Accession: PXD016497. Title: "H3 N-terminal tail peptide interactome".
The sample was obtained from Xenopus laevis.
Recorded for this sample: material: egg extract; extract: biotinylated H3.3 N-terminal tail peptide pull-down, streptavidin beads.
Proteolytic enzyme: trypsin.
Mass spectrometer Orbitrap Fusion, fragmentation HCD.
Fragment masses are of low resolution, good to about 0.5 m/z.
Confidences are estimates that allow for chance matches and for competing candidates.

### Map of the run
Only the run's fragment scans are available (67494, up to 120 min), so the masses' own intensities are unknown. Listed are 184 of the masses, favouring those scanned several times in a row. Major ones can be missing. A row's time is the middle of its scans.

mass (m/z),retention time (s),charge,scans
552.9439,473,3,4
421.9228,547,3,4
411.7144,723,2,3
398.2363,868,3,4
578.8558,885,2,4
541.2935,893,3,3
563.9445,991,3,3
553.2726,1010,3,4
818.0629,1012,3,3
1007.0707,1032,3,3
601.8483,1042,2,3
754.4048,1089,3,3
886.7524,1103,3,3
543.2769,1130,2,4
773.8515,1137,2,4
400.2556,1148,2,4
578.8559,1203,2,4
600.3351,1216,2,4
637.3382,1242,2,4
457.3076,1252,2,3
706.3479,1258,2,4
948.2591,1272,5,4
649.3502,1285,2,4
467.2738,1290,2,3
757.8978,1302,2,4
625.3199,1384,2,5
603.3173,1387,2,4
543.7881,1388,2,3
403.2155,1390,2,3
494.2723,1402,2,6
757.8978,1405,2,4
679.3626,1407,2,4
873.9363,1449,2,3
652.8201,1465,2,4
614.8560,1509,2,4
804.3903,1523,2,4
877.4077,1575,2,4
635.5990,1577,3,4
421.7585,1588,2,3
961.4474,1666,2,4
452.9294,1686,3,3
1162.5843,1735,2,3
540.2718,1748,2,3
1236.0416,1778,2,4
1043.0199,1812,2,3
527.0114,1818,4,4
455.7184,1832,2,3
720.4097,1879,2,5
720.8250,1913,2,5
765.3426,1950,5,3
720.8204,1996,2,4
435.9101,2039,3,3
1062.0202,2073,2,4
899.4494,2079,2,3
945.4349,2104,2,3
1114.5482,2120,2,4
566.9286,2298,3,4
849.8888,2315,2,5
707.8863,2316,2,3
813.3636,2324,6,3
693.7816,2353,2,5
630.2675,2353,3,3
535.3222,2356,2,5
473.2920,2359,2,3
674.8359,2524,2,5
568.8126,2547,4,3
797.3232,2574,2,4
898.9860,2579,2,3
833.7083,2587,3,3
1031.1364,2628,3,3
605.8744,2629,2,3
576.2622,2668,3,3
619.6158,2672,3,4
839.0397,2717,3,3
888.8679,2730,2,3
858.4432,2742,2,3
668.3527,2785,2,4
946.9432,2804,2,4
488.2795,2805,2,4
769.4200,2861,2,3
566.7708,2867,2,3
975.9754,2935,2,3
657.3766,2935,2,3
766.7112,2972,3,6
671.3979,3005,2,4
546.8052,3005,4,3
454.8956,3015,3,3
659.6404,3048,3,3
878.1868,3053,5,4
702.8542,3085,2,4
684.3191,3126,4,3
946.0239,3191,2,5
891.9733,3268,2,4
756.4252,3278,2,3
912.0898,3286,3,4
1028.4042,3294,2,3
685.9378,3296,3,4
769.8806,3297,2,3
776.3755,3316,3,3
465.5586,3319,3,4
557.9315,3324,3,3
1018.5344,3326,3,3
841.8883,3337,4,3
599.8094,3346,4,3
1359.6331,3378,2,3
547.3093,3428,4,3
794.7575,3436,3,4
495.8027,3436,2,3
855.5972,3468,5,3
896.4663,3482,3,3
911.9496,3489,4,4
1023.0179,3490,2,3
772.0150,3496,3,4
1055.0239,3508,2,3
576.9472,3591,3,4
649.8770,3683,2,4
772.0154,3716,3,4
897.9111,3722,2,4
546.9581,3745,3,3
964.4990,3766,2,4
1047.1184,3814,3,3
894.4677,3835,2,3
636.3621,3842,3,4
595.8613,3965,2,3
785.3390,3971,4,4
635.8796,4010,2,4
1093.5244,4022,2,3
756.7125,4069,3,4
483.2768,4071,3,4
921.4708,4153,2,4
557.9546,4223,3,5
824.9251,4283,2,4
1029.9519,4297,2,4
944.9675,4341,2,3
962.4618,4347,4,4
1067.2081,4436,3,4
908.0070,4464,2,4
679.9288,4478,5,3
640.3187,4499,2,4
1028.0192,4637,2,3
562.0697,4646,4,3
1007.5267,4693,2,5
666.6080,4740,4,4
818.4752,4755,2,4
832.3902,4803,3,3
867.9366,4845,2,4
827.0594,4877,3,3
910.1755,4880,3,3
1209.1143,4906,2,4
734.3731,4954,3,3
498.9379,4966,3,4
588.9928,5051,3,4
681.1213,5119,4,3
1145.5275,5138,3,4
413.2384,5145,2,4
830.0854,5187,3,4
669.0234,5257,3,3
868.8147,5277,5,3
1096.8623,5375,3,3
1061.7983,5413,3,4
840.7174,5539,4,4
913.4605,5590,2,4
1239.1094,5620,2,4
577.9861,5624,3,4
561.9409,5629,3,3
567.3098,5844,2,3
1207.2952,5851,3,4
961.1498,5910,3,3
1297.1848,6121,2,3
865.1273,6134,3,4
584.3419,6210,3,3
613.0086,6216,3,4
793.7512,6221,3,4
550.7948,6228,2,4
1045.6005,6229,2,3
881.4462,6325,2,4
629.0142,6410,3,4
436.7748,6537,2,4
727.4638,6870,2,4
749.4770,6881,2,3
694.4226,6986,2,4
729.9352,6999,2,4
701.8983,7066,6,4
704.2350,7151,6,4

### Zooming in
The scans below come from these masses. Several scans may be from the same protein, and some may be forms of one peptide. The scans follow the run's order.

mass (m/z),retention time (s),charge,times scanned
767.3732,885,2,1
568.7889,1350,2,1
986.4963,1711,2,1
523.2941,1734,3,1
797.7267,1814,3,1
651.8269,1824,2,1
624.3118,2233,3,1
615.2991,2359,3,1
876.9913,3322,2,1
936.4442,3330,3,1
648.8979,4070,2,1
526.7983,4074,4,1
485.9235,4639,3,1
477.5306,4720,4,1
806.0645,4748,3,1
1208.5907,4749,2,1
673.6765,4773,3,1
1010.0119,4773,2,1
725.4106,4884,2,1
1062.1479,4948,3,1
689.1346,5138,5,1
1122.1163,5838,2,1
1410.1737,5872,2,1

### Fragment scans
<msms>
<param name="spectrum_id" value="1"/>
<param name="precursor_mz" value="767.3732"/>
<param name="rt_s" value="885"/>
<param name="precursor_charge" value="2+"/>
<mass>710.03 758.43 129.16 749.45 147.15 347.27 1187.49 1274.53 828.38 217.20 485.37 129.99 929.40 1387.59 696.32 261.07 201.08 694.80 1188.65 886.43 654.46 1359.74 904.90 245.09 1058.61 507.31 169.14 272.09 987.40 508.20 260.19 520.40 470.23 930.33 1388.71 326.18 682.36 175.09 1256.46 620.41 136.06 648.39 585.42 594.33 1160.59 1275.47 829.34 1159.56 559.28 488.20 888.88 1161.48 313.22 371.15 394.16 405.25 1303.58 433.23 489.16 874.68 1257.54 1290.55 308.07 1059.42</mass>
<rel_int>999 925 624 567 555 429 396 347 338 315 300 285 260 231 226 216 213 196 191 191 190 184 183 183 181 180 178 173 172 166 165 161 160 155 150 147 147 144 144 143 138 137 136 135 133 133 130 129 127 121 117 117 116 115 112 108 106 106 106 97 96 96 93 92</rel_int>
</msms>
Candidate sequences:
  DLREEDQTAESIK | 0.99
Ion assignments:
y1-H2O	129.16
y1	147.15
a2	201.08
y2	260.19
y3	347.27
y6	648.39
y12++	710.03
b7	886.43
b8	987.40
b9	1058.61
b9 isotope	1059.42
b10	1187.49
b10 isotope	1188.65
b11-H2O	1256.46
b11	1274.53
b11 isotope	1275.47
b12	1387.59
b12 isotope	1388.71

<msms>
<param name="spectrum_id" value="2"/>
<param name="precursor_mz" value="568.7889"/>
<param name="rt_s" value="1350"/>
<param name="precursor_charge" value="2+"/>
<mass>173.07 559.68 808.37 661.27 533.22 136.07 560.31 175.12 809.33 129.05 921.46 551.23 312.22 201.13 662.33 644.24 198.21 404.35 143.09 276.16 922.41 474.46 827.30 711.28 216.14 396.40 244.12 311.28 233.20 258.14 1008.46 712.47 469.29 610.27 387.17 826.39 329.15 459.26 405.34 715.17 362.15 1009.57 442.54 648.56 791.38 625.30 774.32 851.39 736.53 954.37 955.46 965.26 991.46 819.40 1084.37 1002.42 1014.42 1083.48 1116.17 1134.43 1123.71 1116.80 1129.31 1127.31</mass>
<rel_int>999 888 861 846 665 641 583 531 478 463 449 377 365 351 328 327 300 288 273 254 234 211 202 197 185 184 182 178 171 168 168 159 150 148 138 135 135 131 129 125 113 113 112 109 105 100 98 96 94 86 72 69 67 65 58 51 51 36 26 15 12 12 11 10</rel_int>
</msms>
Candidate sequences:
  QSLFQEQTR | 0.99
Ion assignments:
y1	175.12
b2	216.14
y2-H2O or y4-H2O++	258.14
y2	276.16
b3-H2O	311.28
b3-NH3	312.22
b3	329.15
y3-NH3	387.17
y3	404.35
b4-NH3	459.26
y4	533.22
p-H2O++	559.68
y5	661.27
y5 isotope	662.33
y6-NH3	791.38
y6	808.37
y6 isotope	809.33
y7	921.46
y7 isotope	922.41
y8-NH3	991.46
y8	1008.46
y8 isotope	1009.57

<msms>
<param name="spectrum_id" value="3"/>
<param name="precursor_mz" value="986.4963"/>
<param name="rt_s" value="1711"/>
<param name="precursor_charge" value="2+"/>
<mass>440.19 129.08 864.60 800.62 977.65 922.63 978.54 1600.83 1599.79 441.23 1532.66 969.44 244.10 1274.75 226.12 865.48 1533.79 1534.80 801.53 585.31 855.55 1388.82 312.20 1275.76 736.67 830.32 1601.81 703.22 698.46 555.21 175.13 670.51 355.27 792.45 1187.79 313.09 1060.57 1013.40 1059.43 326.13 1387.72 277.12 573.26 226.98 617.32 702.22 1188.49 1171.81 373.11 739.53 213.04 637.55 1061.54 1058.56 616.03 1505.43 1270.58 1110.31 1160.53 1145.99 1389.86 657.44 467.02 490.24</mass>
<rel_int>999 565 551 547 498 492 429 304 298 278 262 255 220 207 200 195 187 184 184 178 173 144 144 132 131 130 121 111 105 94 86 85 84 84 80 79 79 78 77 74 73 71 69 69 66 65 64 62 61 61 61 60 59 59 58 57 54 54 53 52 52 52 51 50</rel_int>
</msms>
Candidate sequences:
  [Acetyl]-SDKPDLSEVEKFDHRK | 0.99
Ion assignments:
y1-H2O	129.08
b3-H2O	355.27
b3	373.11
y3	440.19
y3 isotope	441.23
y4	555.21
b5	585.31
a6	670.51
b6	698.46
y5	702.22
y13++	800.62
y6	830.32
y14-H2O++	855.55
y14++	864.60
p-H2O++	977.65
b9	1013.40
y8	1058.56
y9	1187.79
b11	1270.58
y10	1274.75
y10 isotope	1275.76
y11	1387.72
b13	1532.66
b13 isotope	1533.79
y13	1599.79
y13 isotope	1600.83

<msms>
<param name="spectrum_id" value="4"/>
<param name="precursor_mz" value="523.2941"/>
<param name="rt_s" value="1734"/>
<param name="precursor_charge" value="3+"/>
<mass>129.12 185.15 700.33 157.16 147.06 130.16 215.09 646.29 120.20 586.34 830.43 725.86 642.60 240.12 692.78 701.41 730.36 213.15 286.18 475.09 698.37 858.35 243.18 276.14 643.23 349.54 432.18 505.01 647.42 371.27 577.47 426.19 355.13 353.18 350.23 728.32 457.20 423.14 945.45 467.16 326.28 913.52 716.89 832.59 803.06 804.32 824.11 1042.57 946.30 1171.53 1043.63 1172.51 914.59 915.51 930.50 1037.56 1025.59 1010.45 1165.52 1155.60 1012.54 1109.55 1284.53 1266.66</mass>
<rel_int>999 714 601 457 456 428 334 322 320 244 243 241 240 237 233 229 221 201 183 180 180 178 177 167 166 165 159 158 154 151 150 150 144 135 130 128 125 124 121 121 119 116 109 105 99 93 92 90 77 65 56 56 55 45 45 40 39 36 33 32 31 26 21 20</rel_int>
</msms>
Candidate sequences:
  LAVLEENVPKEAQK | 0.99
Ion assignments:
y1-H2O	129.12
y1	147.06
a2	157.16
b2	185.15
y8++ or y4-H2O	457.20
y4	475.09
y10-H2O++	577.47
y10++ or y5-NH3	586.34
y11++	642.60
y12++	692.78
y6	700.33
y6 isotope	701.41
y13++	728.32
y8	913.52
y8 isotope	914.59
y9-NH3	1025.59
y9	1042.57
y9 isotope	1043.63
y10	1171.53
y10 isotope	1172.51
y11-H2O	1266.66
y11	1284.53

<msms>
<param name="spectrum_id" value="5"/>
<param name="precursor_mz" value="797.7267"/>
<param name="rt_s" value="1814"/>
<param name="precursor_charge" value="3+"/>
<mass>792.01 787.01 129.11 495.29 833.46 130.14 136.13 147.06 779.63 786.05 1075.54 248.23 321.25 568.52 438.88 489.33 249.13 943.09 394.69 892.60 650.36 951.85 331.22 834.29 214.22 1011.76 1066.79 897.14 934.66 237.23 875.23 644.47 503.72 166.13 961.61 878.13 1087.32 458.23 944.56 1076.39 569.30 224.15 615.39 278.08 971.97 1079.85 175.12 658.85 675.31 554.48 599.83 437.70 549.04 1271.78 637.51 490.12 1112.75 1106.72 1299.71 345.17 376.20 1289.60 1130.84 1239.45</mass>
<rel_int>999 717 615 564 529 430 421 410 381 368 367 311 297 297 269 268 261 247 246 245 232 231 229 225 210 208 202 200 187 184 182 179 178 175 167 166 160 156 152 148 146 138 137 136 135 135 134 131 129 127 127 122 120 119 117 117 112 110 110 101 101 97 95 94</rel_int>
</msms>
Candidate sequences:
  QLQHDRDLFYNQSQELQTK | 0.99
Ion assignments:
y1-H2O	129.11
immonium Y	136.13
y1	147.06
a2	214.22
b2-H2O	224.15
y2	248.23
y3	376.20
y4	489.33
b8++	503.72
b9-H2O++	568.52
b10++	658.85
b12++	779.63
p-H2O+++	792.01
y7	833.46
y7 isotope	834.29
y15++ or b15-H2O++	943.09
b15++	951.85
y8	961.61
y16++	1011.76
y9 or y17++	1075.54

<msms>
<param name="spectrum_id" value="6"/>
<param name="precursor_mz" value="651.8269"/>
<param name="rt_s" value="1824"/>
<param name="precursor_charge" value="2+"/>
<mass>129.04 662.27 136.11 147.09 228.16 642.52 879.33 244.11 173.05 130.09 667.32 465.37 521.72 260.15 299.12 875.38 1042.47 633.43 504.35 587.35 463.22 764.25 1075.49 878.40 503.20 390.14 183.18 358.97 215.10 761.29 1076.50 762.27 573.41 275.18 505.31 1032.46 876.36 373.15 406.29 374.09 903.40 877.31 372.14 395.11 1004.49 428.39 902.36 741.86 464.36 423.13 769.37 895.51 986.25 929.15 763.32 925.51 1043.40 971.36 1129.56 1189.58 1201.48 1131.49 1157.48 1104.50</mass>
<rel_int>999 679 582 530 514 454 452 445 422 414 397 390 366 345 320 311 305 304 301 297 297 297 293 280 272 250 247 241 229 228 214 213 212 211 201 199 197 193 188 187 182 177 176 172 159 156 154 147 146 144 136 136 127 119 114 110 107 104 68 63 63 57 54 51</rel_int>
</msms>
Candidate sequences:
  LNAENVAQGMAGK | 0.99
Ion assignments:
y1-H2O	129.04
y1	147.09
b2	228.16
y3	275.18
b3	299.12
y4	406.29
y5	463.22
y10++	503.20
p-H2O++	642.52
y7	662.27
y8	761.29
y9	875.38
y9 isotope	876.36
y10	1004.49
y11	1075.49
y11 isotope	1076.50
y12	1189.58

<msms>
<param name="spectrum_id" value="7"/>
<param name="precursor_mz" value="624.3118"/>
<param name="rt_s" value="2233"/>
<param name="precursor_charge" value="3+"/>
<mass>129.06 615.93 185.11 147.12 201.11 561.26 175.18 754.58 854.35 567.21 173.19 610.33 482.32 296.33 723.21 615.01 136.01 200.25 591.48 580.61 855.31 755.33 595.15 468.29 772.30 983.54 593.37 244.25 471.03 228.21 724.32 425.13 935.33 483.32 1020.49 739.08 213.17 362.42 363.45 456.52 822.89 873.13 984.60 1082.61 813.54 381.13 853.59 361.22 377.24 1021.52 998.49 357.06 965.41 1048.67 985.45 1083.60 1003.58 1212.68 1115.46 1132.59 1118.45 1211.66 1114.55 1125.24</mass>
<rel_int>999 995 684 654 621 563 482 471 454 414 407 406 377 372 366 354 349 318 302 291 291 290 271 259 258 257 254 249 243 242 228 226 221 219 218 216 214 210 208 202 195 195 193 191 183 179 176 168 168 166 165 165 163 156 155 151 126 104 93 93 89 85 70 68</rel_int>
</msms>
Candidate sequences:
  QTNSTKEVEMLQTSFK | 0.99
Ion assignments:
y1-H2O	129.06
y1	147.12
b2-NH3	213.17
y6++	362.42
y3	381.13
y4	482.32
y5	610.33
b7-NH3	772.30
y7	854.35
y7 isotope	855.31
y8	983.54
y8 isotope	984.60
y9	1082.61
y9 isotope	1083.60
y10	1211.66

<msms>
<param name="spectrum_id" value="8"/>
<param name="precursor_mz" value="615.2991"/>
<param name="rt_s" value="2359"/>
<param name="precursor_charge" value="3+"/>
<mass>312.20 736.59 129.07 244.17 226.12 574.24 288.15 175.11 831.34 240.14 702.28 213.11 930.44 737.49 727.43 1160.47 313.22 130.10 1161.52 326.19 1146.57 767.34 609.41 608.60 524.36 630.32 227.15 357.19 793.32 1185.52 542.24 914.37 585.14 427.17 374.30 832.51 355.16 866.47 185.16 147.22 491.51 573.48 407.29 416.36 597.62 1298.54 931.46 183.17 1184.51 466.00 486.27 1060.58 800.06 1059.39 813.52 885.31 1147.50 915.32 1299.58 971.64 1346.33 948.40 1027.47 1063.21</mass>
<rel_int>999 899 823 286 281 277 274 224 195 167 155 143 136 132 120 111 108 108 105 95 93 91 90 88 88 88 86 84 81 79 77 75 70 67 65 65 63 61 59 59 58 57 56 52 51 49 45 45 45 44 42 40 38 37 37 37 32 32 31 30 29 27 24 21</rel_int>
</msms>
Compared with scan 3, this peptide measures about 128.10 Da lighter. Shared peaks include scan 3's b5. Shifted by that mass: that scan's y3 to 312.20 (y2 here), y4 to 427.17 (y3 here), y5 to 574.24 (y4 here), y6 to 702.28 (y5 here), y8 to 930.44 (y7 here).
Candidate sequences:
  [Acetyl]-SDKPDLSEVEKFDHR | 0.99
Ion assignments:
y1	175.11
y2	312.20
b3-H2O	355.16
y6++	416.36
y3	427.17
y7++	466.00
y4	574.24
b5	585.14
p-H2O+++	609.41
y10++	630.32
y5	702.28
y12-H2O++	727.43
y12++	736.59
b7-H2O or b13++	767.34
y6	831.34
y6 isotope	832.51
b8	914.37
b8 isotope	915.32
y7	930.44
y7 isotope	931.46
y8	1059.39
y9	1146.57
y9 isotope	1147.50

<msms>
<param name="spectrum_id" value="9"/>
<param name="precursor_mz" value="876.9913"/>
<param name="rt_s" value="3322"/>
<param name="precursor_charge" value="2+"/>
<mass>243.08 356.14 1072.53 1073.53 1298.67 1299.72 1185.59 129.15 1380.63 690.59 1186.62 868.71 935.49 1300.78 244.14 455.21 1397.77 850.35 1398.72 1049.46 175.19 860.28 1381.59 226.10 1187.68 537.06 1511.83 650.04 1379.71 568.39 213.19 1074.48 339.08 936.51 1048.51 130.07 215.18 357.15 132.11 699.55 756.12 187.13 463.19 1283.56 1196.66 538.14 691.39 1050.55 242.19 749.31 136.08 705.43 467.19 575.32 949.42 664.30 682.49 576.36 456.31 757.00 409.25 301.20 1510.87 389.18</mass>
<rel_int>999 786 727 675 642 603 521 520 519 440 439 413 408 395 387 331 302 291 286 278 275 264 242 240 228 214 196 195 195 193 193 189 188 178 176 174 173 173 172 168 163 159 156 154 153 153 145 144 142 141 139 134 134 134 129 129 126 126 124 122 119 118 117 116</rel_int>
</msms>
Candidate sequences:
  NQLVLLHNQLLYER | 0.98
Ion assignments:
immonium Y	136.08
y1	175.19
a2	215.18
b2-NH3	226.10
b2	243.08
b3-NH3	339.08
b3	356.14
b3 isotope	357.15
b4	455.21
b4 isotope	456.31
y3	467.19
b5	568.39
y10++	650.04
b6-NH3	664.30
y11++	699.55
y12++	756.12
y7	935.49
y7 isotope	936.51
y8	1072.53
y9	1185.59
y9 isotope	1186.62
y10	1298.67
y10 isotope	1299.72
y11-H2O	1379.71
y11	1397.77
y11 isotope	1398.72
y12	1510.87

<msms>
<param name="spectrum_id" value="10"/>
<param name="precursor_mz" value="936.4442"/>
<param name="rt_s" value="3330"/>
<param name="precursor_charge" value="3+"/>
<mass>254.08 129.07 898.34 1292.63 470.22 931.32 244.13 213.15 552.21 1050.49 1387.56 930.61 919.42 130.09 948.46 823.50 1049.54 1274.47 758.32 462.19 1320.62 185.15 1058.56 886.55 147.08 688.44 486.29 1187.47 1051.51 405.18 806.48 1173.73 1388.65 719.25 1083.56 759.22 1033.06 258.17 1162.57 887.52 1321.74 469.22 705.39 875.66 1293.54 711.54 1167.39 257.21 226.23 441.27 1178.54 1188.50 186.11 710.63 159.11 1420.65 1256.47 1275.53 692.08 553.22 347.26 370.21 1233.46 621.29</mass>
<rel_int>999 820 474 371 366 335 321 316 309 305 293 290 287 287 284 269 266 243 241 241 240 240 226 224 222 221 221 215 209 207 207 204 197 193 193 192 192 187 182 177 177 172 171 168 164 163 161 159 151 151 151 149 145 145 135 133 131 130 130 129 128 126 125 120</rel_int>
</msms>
Against scan 1, this peptide measures about 1273.58 Da heavier. Recurring here: scan 1's b9, b10, b12 and y1.
Candidate sequences:
  DLREEDQTAESIKNQMTVQEWEK | 0.99
Ion assignments:
y1-H2O	129.07
y1	147.08
immonium W	159.11
y2-H2O	258.17
y3	462.19
a4	486.29
y5	719.25
b6 or b13++	758.32
b14-H2O++	806.48
y14++	875.66
y22+++	898.34
y7	919.42
p-H2O+++	930.61
y8	1050.49
y8 isotope	1051.51
b9	1058.56
b20++	1173.73
y9	1178.54
b10	1187.47
b10 isotope	1188.50
b11 or y10-H2O	1274.47
y10	1292.63
y10 isotope	1293.54
b12	1387.56
b12 isotope	1388.65
y11	1420.65

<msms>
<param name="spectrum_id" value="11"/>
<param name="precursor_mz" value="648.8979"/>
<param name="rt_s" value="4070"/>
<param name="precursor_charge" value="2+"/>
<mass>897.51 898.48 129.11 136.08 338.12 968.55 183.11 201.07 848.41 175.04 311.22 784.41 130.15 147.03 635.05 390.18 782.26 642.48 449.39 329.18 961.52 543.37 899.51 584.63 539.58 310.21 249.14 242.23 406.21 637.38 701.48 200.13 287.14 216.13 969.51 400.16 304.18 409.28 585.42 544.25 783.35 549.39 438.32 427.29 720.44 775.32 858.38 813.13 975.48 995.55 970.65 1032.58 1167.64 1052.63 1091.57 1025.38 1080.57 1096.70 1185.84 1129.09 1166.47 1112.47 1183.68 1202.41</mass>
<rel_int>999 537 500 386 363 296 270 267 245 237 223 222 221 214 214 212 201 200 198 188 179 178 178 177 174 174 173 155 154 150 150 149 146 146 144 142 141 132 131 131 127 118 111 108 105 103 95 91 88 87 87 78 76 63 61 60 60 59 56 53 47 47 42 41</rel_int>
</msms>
Candidate sequences:
  LSQAPVLQSLLK | 0.99
Ion assignments:
y1-H2O	129.11
y1	147.03
b2-H2O	183.11
b2	201.07
y2-H2O	242.23
b3-H2O	311.22
b3	329.18
b4	400.16
y8++	449.39
y6	701.48
y8	897.51
y8 isotope	898.48
y9	968.55
y9 isotope	969.51
y10	1096.70
y11	1183.68

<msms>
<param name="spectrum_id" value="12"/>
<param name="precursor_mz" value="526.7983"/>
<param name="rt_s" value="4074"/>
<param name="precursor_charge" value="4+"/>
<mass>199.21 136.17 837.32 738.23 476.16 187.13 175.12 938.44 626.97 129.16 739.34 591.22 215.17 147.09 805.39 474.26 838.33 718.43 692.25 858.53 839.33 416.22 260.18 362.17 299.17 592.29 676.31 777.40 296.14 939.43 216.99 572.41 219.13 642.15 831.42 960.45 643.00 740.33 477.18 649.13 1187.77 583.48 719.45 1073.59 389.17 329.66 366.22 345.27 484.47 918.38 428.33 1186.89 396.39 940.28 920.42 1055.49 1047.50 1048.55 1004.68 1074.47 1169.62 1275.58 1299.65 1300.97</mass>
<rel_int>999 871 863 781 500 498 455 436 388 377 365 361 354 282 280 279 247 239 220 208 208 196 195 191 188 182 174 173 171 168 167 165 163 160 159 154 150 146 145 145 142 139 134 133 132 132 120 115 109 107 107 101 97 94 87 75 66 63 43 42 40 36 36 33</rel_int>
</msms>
Candidate sequences:
  LIYYDHILIELNKSELK | 0.99
Ion assignments:
y1-H2O	129.16
immonium Y	136.17
y1	147.09
a2	199.21
y2	260.18
a3	362.17
y3	389.17
y10+++	396.39
y7++	416.22
y4	476.16
y4 isotope	477.18
y15+++	626.97
y6	718.43
y6 isotope	719.45
a6	777.40
b6	805.39
y7	831.42
b7	918.38
y8	960.45
y9	1073.59
y9 isotope	1074.47
y10-NH3	1169.62
y11	1299.65

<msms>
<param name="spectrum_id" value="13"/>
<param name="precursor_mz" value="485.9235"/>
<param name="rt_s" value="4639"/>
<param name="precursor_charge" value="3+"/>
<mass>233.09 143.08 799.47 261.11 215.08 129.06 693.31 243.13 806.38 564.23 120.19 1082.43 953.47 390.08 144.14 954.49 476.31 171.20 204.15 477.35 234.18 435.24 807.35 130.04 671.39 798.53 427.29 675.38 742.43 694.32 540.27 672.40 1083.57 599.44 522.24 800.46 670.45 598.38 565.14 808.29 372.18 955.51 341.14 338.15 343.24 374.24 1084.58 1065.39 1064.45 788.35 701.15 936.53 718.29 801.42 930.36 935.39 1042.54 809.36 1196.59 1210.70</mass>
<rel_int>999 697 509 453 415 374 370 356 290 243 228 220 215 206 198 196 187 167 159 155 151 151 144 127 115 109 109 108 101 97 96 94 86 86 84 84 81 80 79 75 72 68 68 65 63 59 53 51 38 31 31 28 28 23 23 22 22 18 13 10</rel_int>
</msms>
Candidate sequences:
  LFLEFLEECKGK | 0.99
Ion assignments:
immonium F	120.19
y1-H2O	129.06
y2	204.15
a2	233.09
b2-H2O	243.13
b2	261.11
y6-H2O++	338.15
b3	374.24
y4	435.24
y5	564.23
y5 isotope	565.14
y10++	598.38
y6	693.31
y6 isotope	694.32
y7-H2O	788.35
y7	806.38
y7 isotope	807.35
y8-H2O	935.39
y8	953.47
y9-H2O	1064.45
y9-NH3	1065.39
y9	1082.43
y9 isotope	1083.57

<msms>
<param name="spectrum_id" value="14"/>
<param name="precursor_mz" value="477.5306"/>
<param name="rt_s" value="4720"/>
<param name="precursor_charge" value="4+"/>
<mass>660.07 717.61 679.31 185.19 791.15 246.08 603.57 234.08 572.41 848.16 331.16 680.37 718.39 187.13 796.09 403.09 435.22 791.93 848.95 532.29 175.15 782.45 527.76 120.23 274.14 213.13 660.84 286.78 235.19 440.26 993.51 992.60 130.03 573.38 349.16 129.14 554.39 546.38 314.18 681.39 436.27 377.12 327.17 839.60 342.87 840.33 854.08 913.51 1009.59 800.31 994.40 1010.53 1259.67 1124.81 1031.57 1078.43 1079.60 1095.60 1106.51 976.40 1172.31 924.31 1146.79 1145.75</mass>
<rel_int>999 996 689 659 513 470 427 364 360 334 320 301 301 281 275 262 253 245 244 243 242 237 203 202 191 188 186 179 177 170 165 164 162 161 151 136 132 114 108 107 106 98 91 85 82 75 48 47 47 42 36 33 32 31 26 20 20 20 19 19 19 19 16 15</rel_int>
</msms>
Candidate sequences:
  VLNFDIGRPLPLHFLR | 0.95
Ion assignments:
immonium F	120.23
y1	175.15
a2	185.19
b2	213.13
y4++	286.78
b3	327.17
y3	435.22
y13+++	527.76
y4-H2O or b10-H2O++	554.39
y4	572.41
y4 isotope	573.38
y10++ or y15+++	603.57
y11++	660.07
y12++	717.61
y6	782.45
y13++	791.15
y14++	848.16
y8	992.60

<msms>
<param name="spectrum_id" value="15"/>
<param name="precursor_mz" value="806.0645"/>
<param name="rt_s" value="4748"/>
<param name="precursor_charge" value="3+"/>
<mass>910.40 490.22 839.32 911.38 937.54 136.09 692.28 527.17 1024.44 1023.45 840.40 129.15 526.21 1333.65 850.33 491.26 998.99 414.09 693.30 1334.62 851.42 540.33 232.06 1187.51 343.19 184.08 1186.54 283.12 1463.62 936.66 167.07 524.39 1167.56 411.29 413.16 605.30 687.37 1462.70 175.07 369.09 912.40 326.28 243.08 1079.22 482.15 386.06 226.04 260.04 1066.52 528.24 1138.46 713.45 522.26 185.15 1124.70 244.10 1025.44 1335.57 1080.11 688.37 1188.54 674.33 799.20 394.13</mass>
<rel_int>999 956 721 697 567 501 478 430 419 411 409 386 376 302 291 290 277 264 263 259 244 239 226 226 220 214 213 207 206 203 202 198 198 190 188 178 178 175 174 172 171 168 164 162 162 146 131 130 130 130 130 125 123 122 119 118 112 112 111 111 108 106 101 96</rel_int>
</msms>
Candidate sequences:
  QMGNIPANKEFYIAFSDFPAR | 0.99
Ion assignments:
immonium Y	136.09
y1	175.07
a2	232.06
b2-NH3	243.08
b2	260.04
y3	343.19
b4-H2O	413.16
b4-NH3	414.09
y4	490.22
y4 isotope	491.26
b5-H2O	526.21
b5-NH3	527.17
b5-NH3 isotope	528.24
y5	605.30
y6-H2O	674.33
y6	692.28
y6 isotope	693.30
y7	839.32
y7 isotope	840.40
y8	910.40
y8 isotope	911.38
y9	1023.45
y19++	1079.22
y10	1186.54
y11	1333.65
y11 isotope	1334.62
y12	1462.70

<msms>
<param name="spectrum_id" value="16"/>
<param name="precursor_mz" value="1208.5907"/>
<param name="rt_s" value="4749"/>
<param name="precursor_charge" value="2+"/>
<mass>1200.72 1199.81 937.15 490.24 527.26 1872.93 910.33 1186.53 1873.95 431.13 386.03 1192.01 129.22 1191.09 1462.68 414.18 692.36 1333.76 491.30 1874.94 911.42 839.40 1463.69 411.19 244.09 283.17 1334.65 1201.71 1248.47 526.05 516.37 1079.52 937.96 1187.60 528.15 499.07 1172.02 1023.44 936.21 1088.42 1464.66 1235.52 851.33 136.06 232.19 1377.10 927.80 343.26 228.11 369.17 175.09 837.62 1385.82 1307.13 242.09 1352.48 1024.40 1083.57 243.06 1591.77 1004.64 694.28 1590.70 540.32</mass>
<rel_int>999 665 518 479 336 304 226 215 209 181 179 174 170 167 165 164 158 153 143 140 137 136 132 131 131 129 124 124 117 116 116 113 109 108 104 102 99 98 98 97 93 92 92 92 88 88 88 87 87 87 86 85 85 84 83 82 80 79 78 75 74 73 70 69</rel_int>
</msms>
The same neutral mass as scan 15, in a different charge state and at about the same time. Shared peaks include that scan's y6, y7, y8, y9, y10, y11, y12 and y19++.
Candidate sequences:
  QMGNIPANKEFYIAFSDFPAR | 0.99
Ion assignments:
immonium Y	136.06
y1	175.09
y2-H2O	228.11
a2	232.19
b2-H2O	242.09
y3	343.26
b4-NH3	414.18
b4	431.13
y4	490.24
y4 isotope	491.30
b5-NH3	527.26
b5-NH3 isotope	528.15
y6	692.36
b7-H2O	694.28
y7	839.40
y8	910.33
y8 isotope	911.42
y16++	937.15
y9	1023.44
y9 isotope	1024.40
y19++	1079.52
b10	1083.57
y10	1186.53
y10 isotope	1187.60
p-H2O++	1199.81
y11	1333.76
y11 isotope	1334.65
y12	1462.68
y12 isotope	1463.69
y13	1590.70
y13 isotope	1591.77
y16	1872.93
y16 isotope	1873.95

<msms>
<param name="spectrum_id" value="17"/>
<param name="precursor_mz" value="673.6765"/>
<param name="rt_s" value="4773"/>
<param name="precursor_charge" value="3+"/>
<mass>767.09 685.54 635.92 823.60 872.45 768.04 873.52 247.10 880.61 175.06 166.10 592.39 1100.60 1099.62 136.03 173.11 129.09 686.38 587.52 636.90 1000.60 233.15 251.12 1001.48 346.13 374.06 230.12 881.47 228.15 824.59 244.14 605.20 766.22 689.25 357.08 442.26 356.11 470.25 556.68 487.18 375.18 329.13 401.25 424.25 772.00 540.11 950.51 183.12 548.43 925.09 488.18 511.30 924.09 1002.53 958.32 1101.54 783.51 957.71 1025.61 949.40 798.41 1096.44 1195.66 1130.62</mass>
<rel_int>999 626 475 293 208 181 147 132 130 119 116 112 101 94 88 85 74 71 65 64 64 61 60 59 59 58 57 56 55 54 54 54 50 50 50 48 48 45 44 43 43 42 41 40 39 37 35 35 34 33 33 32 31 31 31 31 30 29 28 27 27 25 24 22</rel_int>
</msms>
Candidate sequences:
  DGSNLYVSAAEELIRPER | 0.99
Ion assignments:
immonium Y	136.03
b2	173.11
y1	175.06
b4-H2O	356.11
b4-NH3	357.08
b4	374.06
y3	401.25
b5-NH3	470.25
b5	487.18
y10++	592.39
y11++	635.92
y12++	685.54
y13++	767.09
y6	783.51
y14++	823.60
y15++	880.61
y16++	924.09

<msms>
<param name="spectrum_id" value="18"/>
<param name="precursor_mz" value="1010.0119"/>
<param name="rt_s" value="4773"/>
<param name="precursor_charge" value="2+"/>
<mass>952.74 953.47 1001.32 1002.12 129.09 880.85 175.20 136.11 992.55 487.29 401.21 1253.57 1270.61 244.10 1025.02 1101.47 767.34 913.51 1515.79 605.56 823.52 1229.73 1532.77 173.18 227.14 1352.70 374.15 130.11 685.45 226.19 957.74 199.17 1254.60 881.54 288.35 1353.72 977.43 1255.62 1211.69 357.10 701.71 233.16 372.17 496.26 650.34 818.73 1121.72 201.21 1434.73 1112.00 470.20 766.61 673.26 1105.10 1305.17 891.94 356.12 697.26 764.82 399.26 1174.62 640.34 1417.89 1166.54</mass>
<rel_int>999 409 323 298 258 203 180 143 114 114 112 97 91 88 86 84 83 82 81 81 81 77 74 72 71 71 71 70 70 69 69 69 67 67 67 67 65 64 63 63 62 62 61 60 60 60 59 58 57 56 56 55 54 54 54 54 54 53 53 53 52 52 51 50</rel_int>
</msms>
The same neutral mass as scan 17, in a different charge state and at about the same time. Shared peaks include that scan's b4, b5, y1, y3, y12++, y13++, y14++ and y15++.
Candidate sequences:
  DGSNLYVSAAEELIRPER | 0.99
Ion assignments:
immonium Y	136.11
b2	173.18
y1	175.20
b4-H2O	356.12
b4-NH3	357.10
b4	374.15
y3	401.21
b5-NH3	470.20
b5	487.29
b6	650.34
y12++	685.45
y6-NH3	766.61
y13++	767.34
y14++	823.52
y15++	880.85
y17++	952.74
p-H2O++	1001.32
y10-NH3	1166.54
y11-NH3	1253.57
y11-NH3 isotope	1254.60
y11	1270.61
y12-NH3	1352.70
y12-NH3 isotope	1353.72
a14	1434.73
y13-NH3	1515.79
y13	1532.77

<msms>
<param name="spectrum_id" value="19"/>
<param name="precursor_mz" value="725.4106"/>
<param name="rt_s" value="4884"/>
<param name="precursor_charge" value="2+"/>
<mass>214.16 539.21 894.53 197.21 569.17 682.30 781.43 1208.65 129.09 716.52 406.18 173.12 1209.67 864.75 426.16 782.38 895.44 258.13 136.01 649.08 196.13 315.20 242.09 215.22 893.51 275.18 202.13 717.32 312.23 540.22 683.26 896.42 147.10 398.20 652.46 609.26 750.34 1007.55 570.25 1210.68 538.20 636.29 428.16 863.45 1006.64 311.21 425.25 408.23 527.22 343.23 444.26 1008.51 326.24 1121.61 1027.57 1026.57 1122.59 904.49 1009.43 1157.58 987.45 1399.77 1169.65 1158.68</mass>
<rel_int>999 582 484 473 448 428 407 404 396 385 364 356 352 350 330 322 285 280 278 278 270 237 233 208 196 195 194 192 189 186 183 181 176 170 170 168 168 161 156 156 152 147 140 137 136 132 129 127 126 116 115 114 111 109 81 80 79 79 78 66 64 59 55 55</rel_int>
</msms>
Candidate sequences:
  QISNLLVLYMQK | 0.99
Ion assignments:
y1-H2O	129.09
immonium Y	136.01
y1	147.10
a2	214.16
b2	242.09
y2-NH3	258.13
y2	275.18
b3-H2O	311.21
b3-NH3	312.23
y3	406.18
b4-H2O	425.25
b4-NH3	426.16
b5-H2O	538.20
b5-NH3	539.21
b5-NH3 isotope	540.22
y4	569.17
y4 isotope	570.25
y5	682.30
y5 isotope	683.26
p-H2O++	716.52
b7-H2O	750.34
y6	781.43
b8-H2O	863.45
y7	894.53
y7 isotope	895.44
y8	1007.55
y8 isotope	1008.51
b9-H2O	1026.57
b9-NH3	1027.57
y9	1121.61
y9 isotope	1122.59
b10-H2O	1157.58
y10	1208.65
y10 isotope	1209.67

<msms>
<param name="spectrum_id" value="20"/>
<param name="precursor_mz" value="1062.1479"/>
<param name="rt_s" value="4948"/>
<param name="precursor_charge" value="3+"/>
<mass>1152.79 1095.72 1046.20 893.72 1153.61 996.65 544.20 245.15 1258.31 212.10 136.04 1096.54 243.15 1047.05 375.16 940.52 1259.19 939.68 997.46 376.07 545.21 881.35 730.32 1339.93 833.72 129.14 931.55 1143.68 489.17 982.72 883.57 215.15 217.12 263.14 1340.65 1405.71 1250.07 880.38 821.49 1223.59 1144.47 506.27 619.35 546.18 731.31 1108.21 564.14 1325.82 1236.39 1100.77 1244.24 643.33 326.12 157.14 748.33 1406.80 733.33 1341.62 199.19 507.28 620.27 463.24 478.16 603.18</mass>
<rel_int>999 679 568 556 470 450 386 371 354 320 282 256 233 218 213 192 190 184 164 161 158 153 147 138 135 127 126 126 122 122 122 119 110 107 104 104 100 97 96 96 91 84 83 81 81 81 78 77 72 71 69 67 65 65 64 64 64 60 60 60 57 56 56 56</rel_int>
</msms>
Candidate sequences:
  TMDDTKETGEDAAEDRILVVNPNYMLED | 0.99
Ion assignments:
immonium Y	136.04
b2-H2O	215.15
y2	263.14
b4	463.24
y4-H2O	489.17
b5	564.14
b7	821.49
y7	881.35
b16++	883.57
b24+++	893.72
b18++	996.65
b19++	1046.20
b20++	1095.72
b10	1108.21
b21-H2O++	1143.68
b21++	1152.79
b11	1223.59
b23++	1258.31
b24++	1339.93

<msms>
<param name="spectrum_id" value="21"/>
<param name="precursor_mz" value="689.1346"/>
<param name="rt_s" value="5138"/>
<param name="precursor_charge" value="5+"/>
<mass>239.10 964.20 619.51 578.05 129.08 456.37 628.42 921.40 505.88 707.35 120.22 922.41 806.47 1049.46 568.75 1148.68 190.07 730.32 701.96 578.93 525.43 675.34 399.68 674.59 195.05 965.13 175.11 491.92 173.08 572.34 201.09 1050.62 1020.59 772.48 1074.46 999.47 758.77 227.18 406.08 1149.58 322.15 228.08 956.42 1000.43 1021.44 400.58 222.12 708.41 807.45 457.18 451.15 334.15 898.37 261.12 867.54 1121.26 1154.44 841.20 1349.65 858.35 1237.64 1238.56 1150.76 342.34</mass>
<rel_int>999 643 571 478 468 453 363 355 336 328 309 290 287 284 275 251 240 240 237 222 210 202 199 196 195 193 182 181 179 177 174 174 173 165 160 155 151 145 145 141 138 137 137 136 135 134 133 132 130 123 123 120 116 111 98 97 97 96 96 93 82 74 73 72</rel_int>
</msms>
Candidate sequences:
  THPVHPELVSGTFLCM[Oxidation]D[Dehydrated]CQSIVKDVEQQFR | 0.65
  THPVHPELVSGTFLCM[Oxidation]DCQS[Dehydrated]IVKDVEQQFR | 0.20
Positional isomers that this scan does not fully resolve.
Ion assignments for the first candidate:
immonium F	120.22
y1	175.11
b2	239.10
y2	322.15
b7++	399.68
b8++	456.37
b9++	505.88
y8++	525.43
b5	572.34
y4 or b11++	578.05
b12++	628.42
b13++	701.96
y5	707.35
y5 isotope	708.41
y6	806.47
y6 isotope	807.45
b23+++	841.20
y7	921.40
y16++	964.20
y17++	1020.59
y8	1049.46
y8 isotope	1050.62
y9	1148.68
y9 isotope	1149.58
b11	1154.44
b12-H2O	1237.64
b12-H2O isotope	1238.56

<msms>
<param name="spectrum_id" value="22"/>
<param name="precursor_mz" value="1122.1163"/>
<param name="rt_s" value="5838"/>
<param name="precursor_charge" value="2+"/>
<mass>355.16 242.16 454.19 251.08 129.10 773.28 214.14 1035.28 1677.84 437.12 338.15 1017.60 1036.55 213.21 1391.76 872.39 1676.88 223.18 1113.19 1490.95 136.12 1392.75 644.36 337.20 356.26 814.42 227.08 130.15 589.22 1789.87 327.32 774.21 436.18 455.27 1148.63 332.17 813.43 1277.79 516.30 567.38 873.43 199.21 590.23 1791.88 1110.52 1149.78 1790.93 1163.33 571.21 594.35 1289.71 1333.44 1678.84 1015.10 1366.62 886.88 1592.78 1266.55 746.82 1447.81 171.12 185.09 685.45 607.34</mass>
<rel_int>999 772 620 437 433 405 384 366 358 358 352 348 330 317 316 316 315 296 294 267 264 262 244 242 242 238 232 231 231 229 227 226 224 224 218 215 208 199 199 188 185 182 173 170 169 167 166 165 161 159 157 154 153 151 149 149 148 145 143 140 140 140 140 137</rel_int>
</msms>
Candidate sequences:
  QLLVLGEVNELYVEQLQQK | 0.99
Ion assignments:
y1-H2O	129.10
immonium Y	136.12
a2	214.14
b2	242.16
a3	327.32
b3-H2O	337.20
b3-NH3	338.15
b3	355.16
b3 isotope	356.26
b4-H2O	436.18
b4-NH3	437.12
b4	454.19
b4 isotope	455.27
y4	516.30
b5	567.38
b6-NH3	607.34
y5	644.36
y6	773.28
y6 isotope	774.21
y7	872.39
y7 isotope	873.43
y8	1035.28
p-H2O++	1113.19
y9	1148.63
y9 isotope	1149.78
y10	1277.79
y11	1391.76
y11 isotope	1392.75
y12	1490.95
y14	1676.88
y14 isotope	1677.84
y15	1789.87
y15 isotope	1790.93

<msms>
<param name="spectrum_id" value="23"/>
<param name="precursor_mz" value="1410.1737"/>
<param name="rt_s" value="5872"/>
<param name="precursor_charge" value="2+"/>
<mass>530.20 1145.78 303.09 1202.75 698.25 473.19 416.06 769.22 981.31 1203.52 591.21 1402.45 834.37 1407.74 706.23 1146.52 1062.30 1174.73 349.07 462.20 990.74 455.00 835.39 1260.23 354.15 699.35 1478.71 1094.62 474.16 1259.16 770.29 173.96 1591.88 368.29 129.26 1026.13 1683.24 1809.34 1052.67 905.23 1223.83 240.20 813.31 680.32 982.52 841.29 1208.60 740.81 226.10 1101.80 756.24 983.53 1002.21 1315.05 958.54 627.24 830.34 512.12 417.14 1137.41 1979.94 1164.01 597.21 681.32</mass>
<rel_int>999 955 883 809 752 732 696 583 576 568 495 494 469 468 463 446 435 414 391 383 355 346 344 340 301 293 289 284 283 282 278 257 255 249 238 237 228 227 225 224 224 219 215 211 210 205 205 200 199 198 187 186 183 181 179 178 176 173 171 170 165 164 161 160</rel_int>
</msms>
Candidate sequences:
  [Acetyl]-MELGGPAAAGDTDIAGQQLFKDELSDK | 0.99
Ion assignments:
b1	173.96
b2	303.09
y3	349.07
b3	416.06
b3 isotope	417.14
y4	462.20
b4	473.19
b4 isotope	474.16
b5-H2O	512.12
b5	530.20
y5	591.21
b6	627.24
b7-H2O	680.32
b7	698.25
b7 isotope	699.35
y6	706.23
b8	769.22
b8 isotope	770.29
y7	834.37
y8	981.31
y18++	990.74
y19++	1026.13
y20-H2O++	1052.67
y9	1094.62
y22++	1145.78
y24++	1202.75
y25++	1259.16
y12	1407.74
y13	1478.71
y14	1591.88
y18	1979.94

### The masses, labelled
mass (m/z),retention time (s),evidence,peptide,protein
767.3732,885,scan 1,DLREEDQTAESIK,mmcm6
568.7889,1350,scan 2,QSLFQEQTR,tsc1.S
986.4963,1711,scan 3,[Acetyl]-SDKPDLSEVEKFDHRK,Uncharacterized protein (A0A974H7I9)
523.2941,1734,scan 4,LAVLEENVPKEAQK,ccnb1.S
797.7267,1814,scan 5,QLQHDRDLFYNQSQELQTK,tsc1.S
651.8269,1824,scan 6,LNAENVAQGMAGK,ccnb1.S
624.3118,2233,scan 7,QTNSTKEVEMLQTSFK,tsc1.S
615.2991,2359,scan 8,[Acetyl]-SDKPDLSEVEKFDHR,Uncharacterized protein (A0A974H7I9)
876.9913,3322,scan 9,NQLVLLHNQLLYER,tsc1.S
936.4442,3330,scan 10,DLREEDQTAESIKNQMTVQEWEK,mmcm6
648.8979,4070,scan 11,LSQAPVLQSLLK,tsc1.S
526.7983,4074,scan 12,LIYYDHILIELNKSELK,mmcm6
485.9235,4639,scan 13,LFLEFLEECKGK,mmcm6
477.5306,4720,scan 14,VLNFDIGRPLPLHFLR,ccnb1.S
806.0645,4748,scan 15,QMGNIPANKEFYIAFSDFPAR,mmcm6
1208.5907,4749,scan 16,QMGNIPANKEFYIAFSDFPAR,mmcm6
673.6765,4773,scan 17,DGSNLYVSAAEELIRPER,mmcm6
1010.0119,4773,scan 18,DGSNLYVSAAEELIRPER,mmcm6
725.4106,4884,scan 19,QISNLLVLYMQK,mmcm6
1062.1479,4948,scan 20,TMDDTKETGEDAAEDRILVVNPNYMLED,mmcm6
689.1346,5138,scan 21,THPVHPELVSGTFLCM[Oxidation]D[Dehydrated]CQSIVKDVEQQFR (site uncertain),mmcm6
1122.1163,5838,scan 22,QLLVLGEVNELYVEQLQQK,tsc1.S
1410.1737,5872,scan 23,[Acetyl]-MELGGPAAAGDTDIAGQQLFKDELSDK,mmcm6

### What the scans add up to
- Scans 1, 10, 12, 13, 15, 16, 17, 18, 19, 20, 21 and 23: 10 peptides of Maternal DNA replication licensing factor mcm6 (mmcm6, Q5FWY4). These scans cover residues 1-27, 31-60, 102-122, 146-175, 316-338, 719-730 and 777-821 of its 821 residues.
- Scans 2, 5, 7, 9, 11 and 22: 6 peptides of Hamartin isoform X1 (tsc1.S, A0A8J0TG50). These scans cover residues 107-118, 672-685, 731-739, 760-778 and 830-864 of its 1111 residues.
- Scans 3 and 8: 2 peptides of Uncharacterized protein (XELAEV_18038530mg, A0A974H7I9). These scans cover residues 2-17 of its 81 residues.
- Scans 4, 6 and 14: 3 peptides of Cyclin B1 S homeolog (ccnb1.S, Q6IR86). These scans cover residues 11-23, 70-83 and 254-269 of its 393 residues.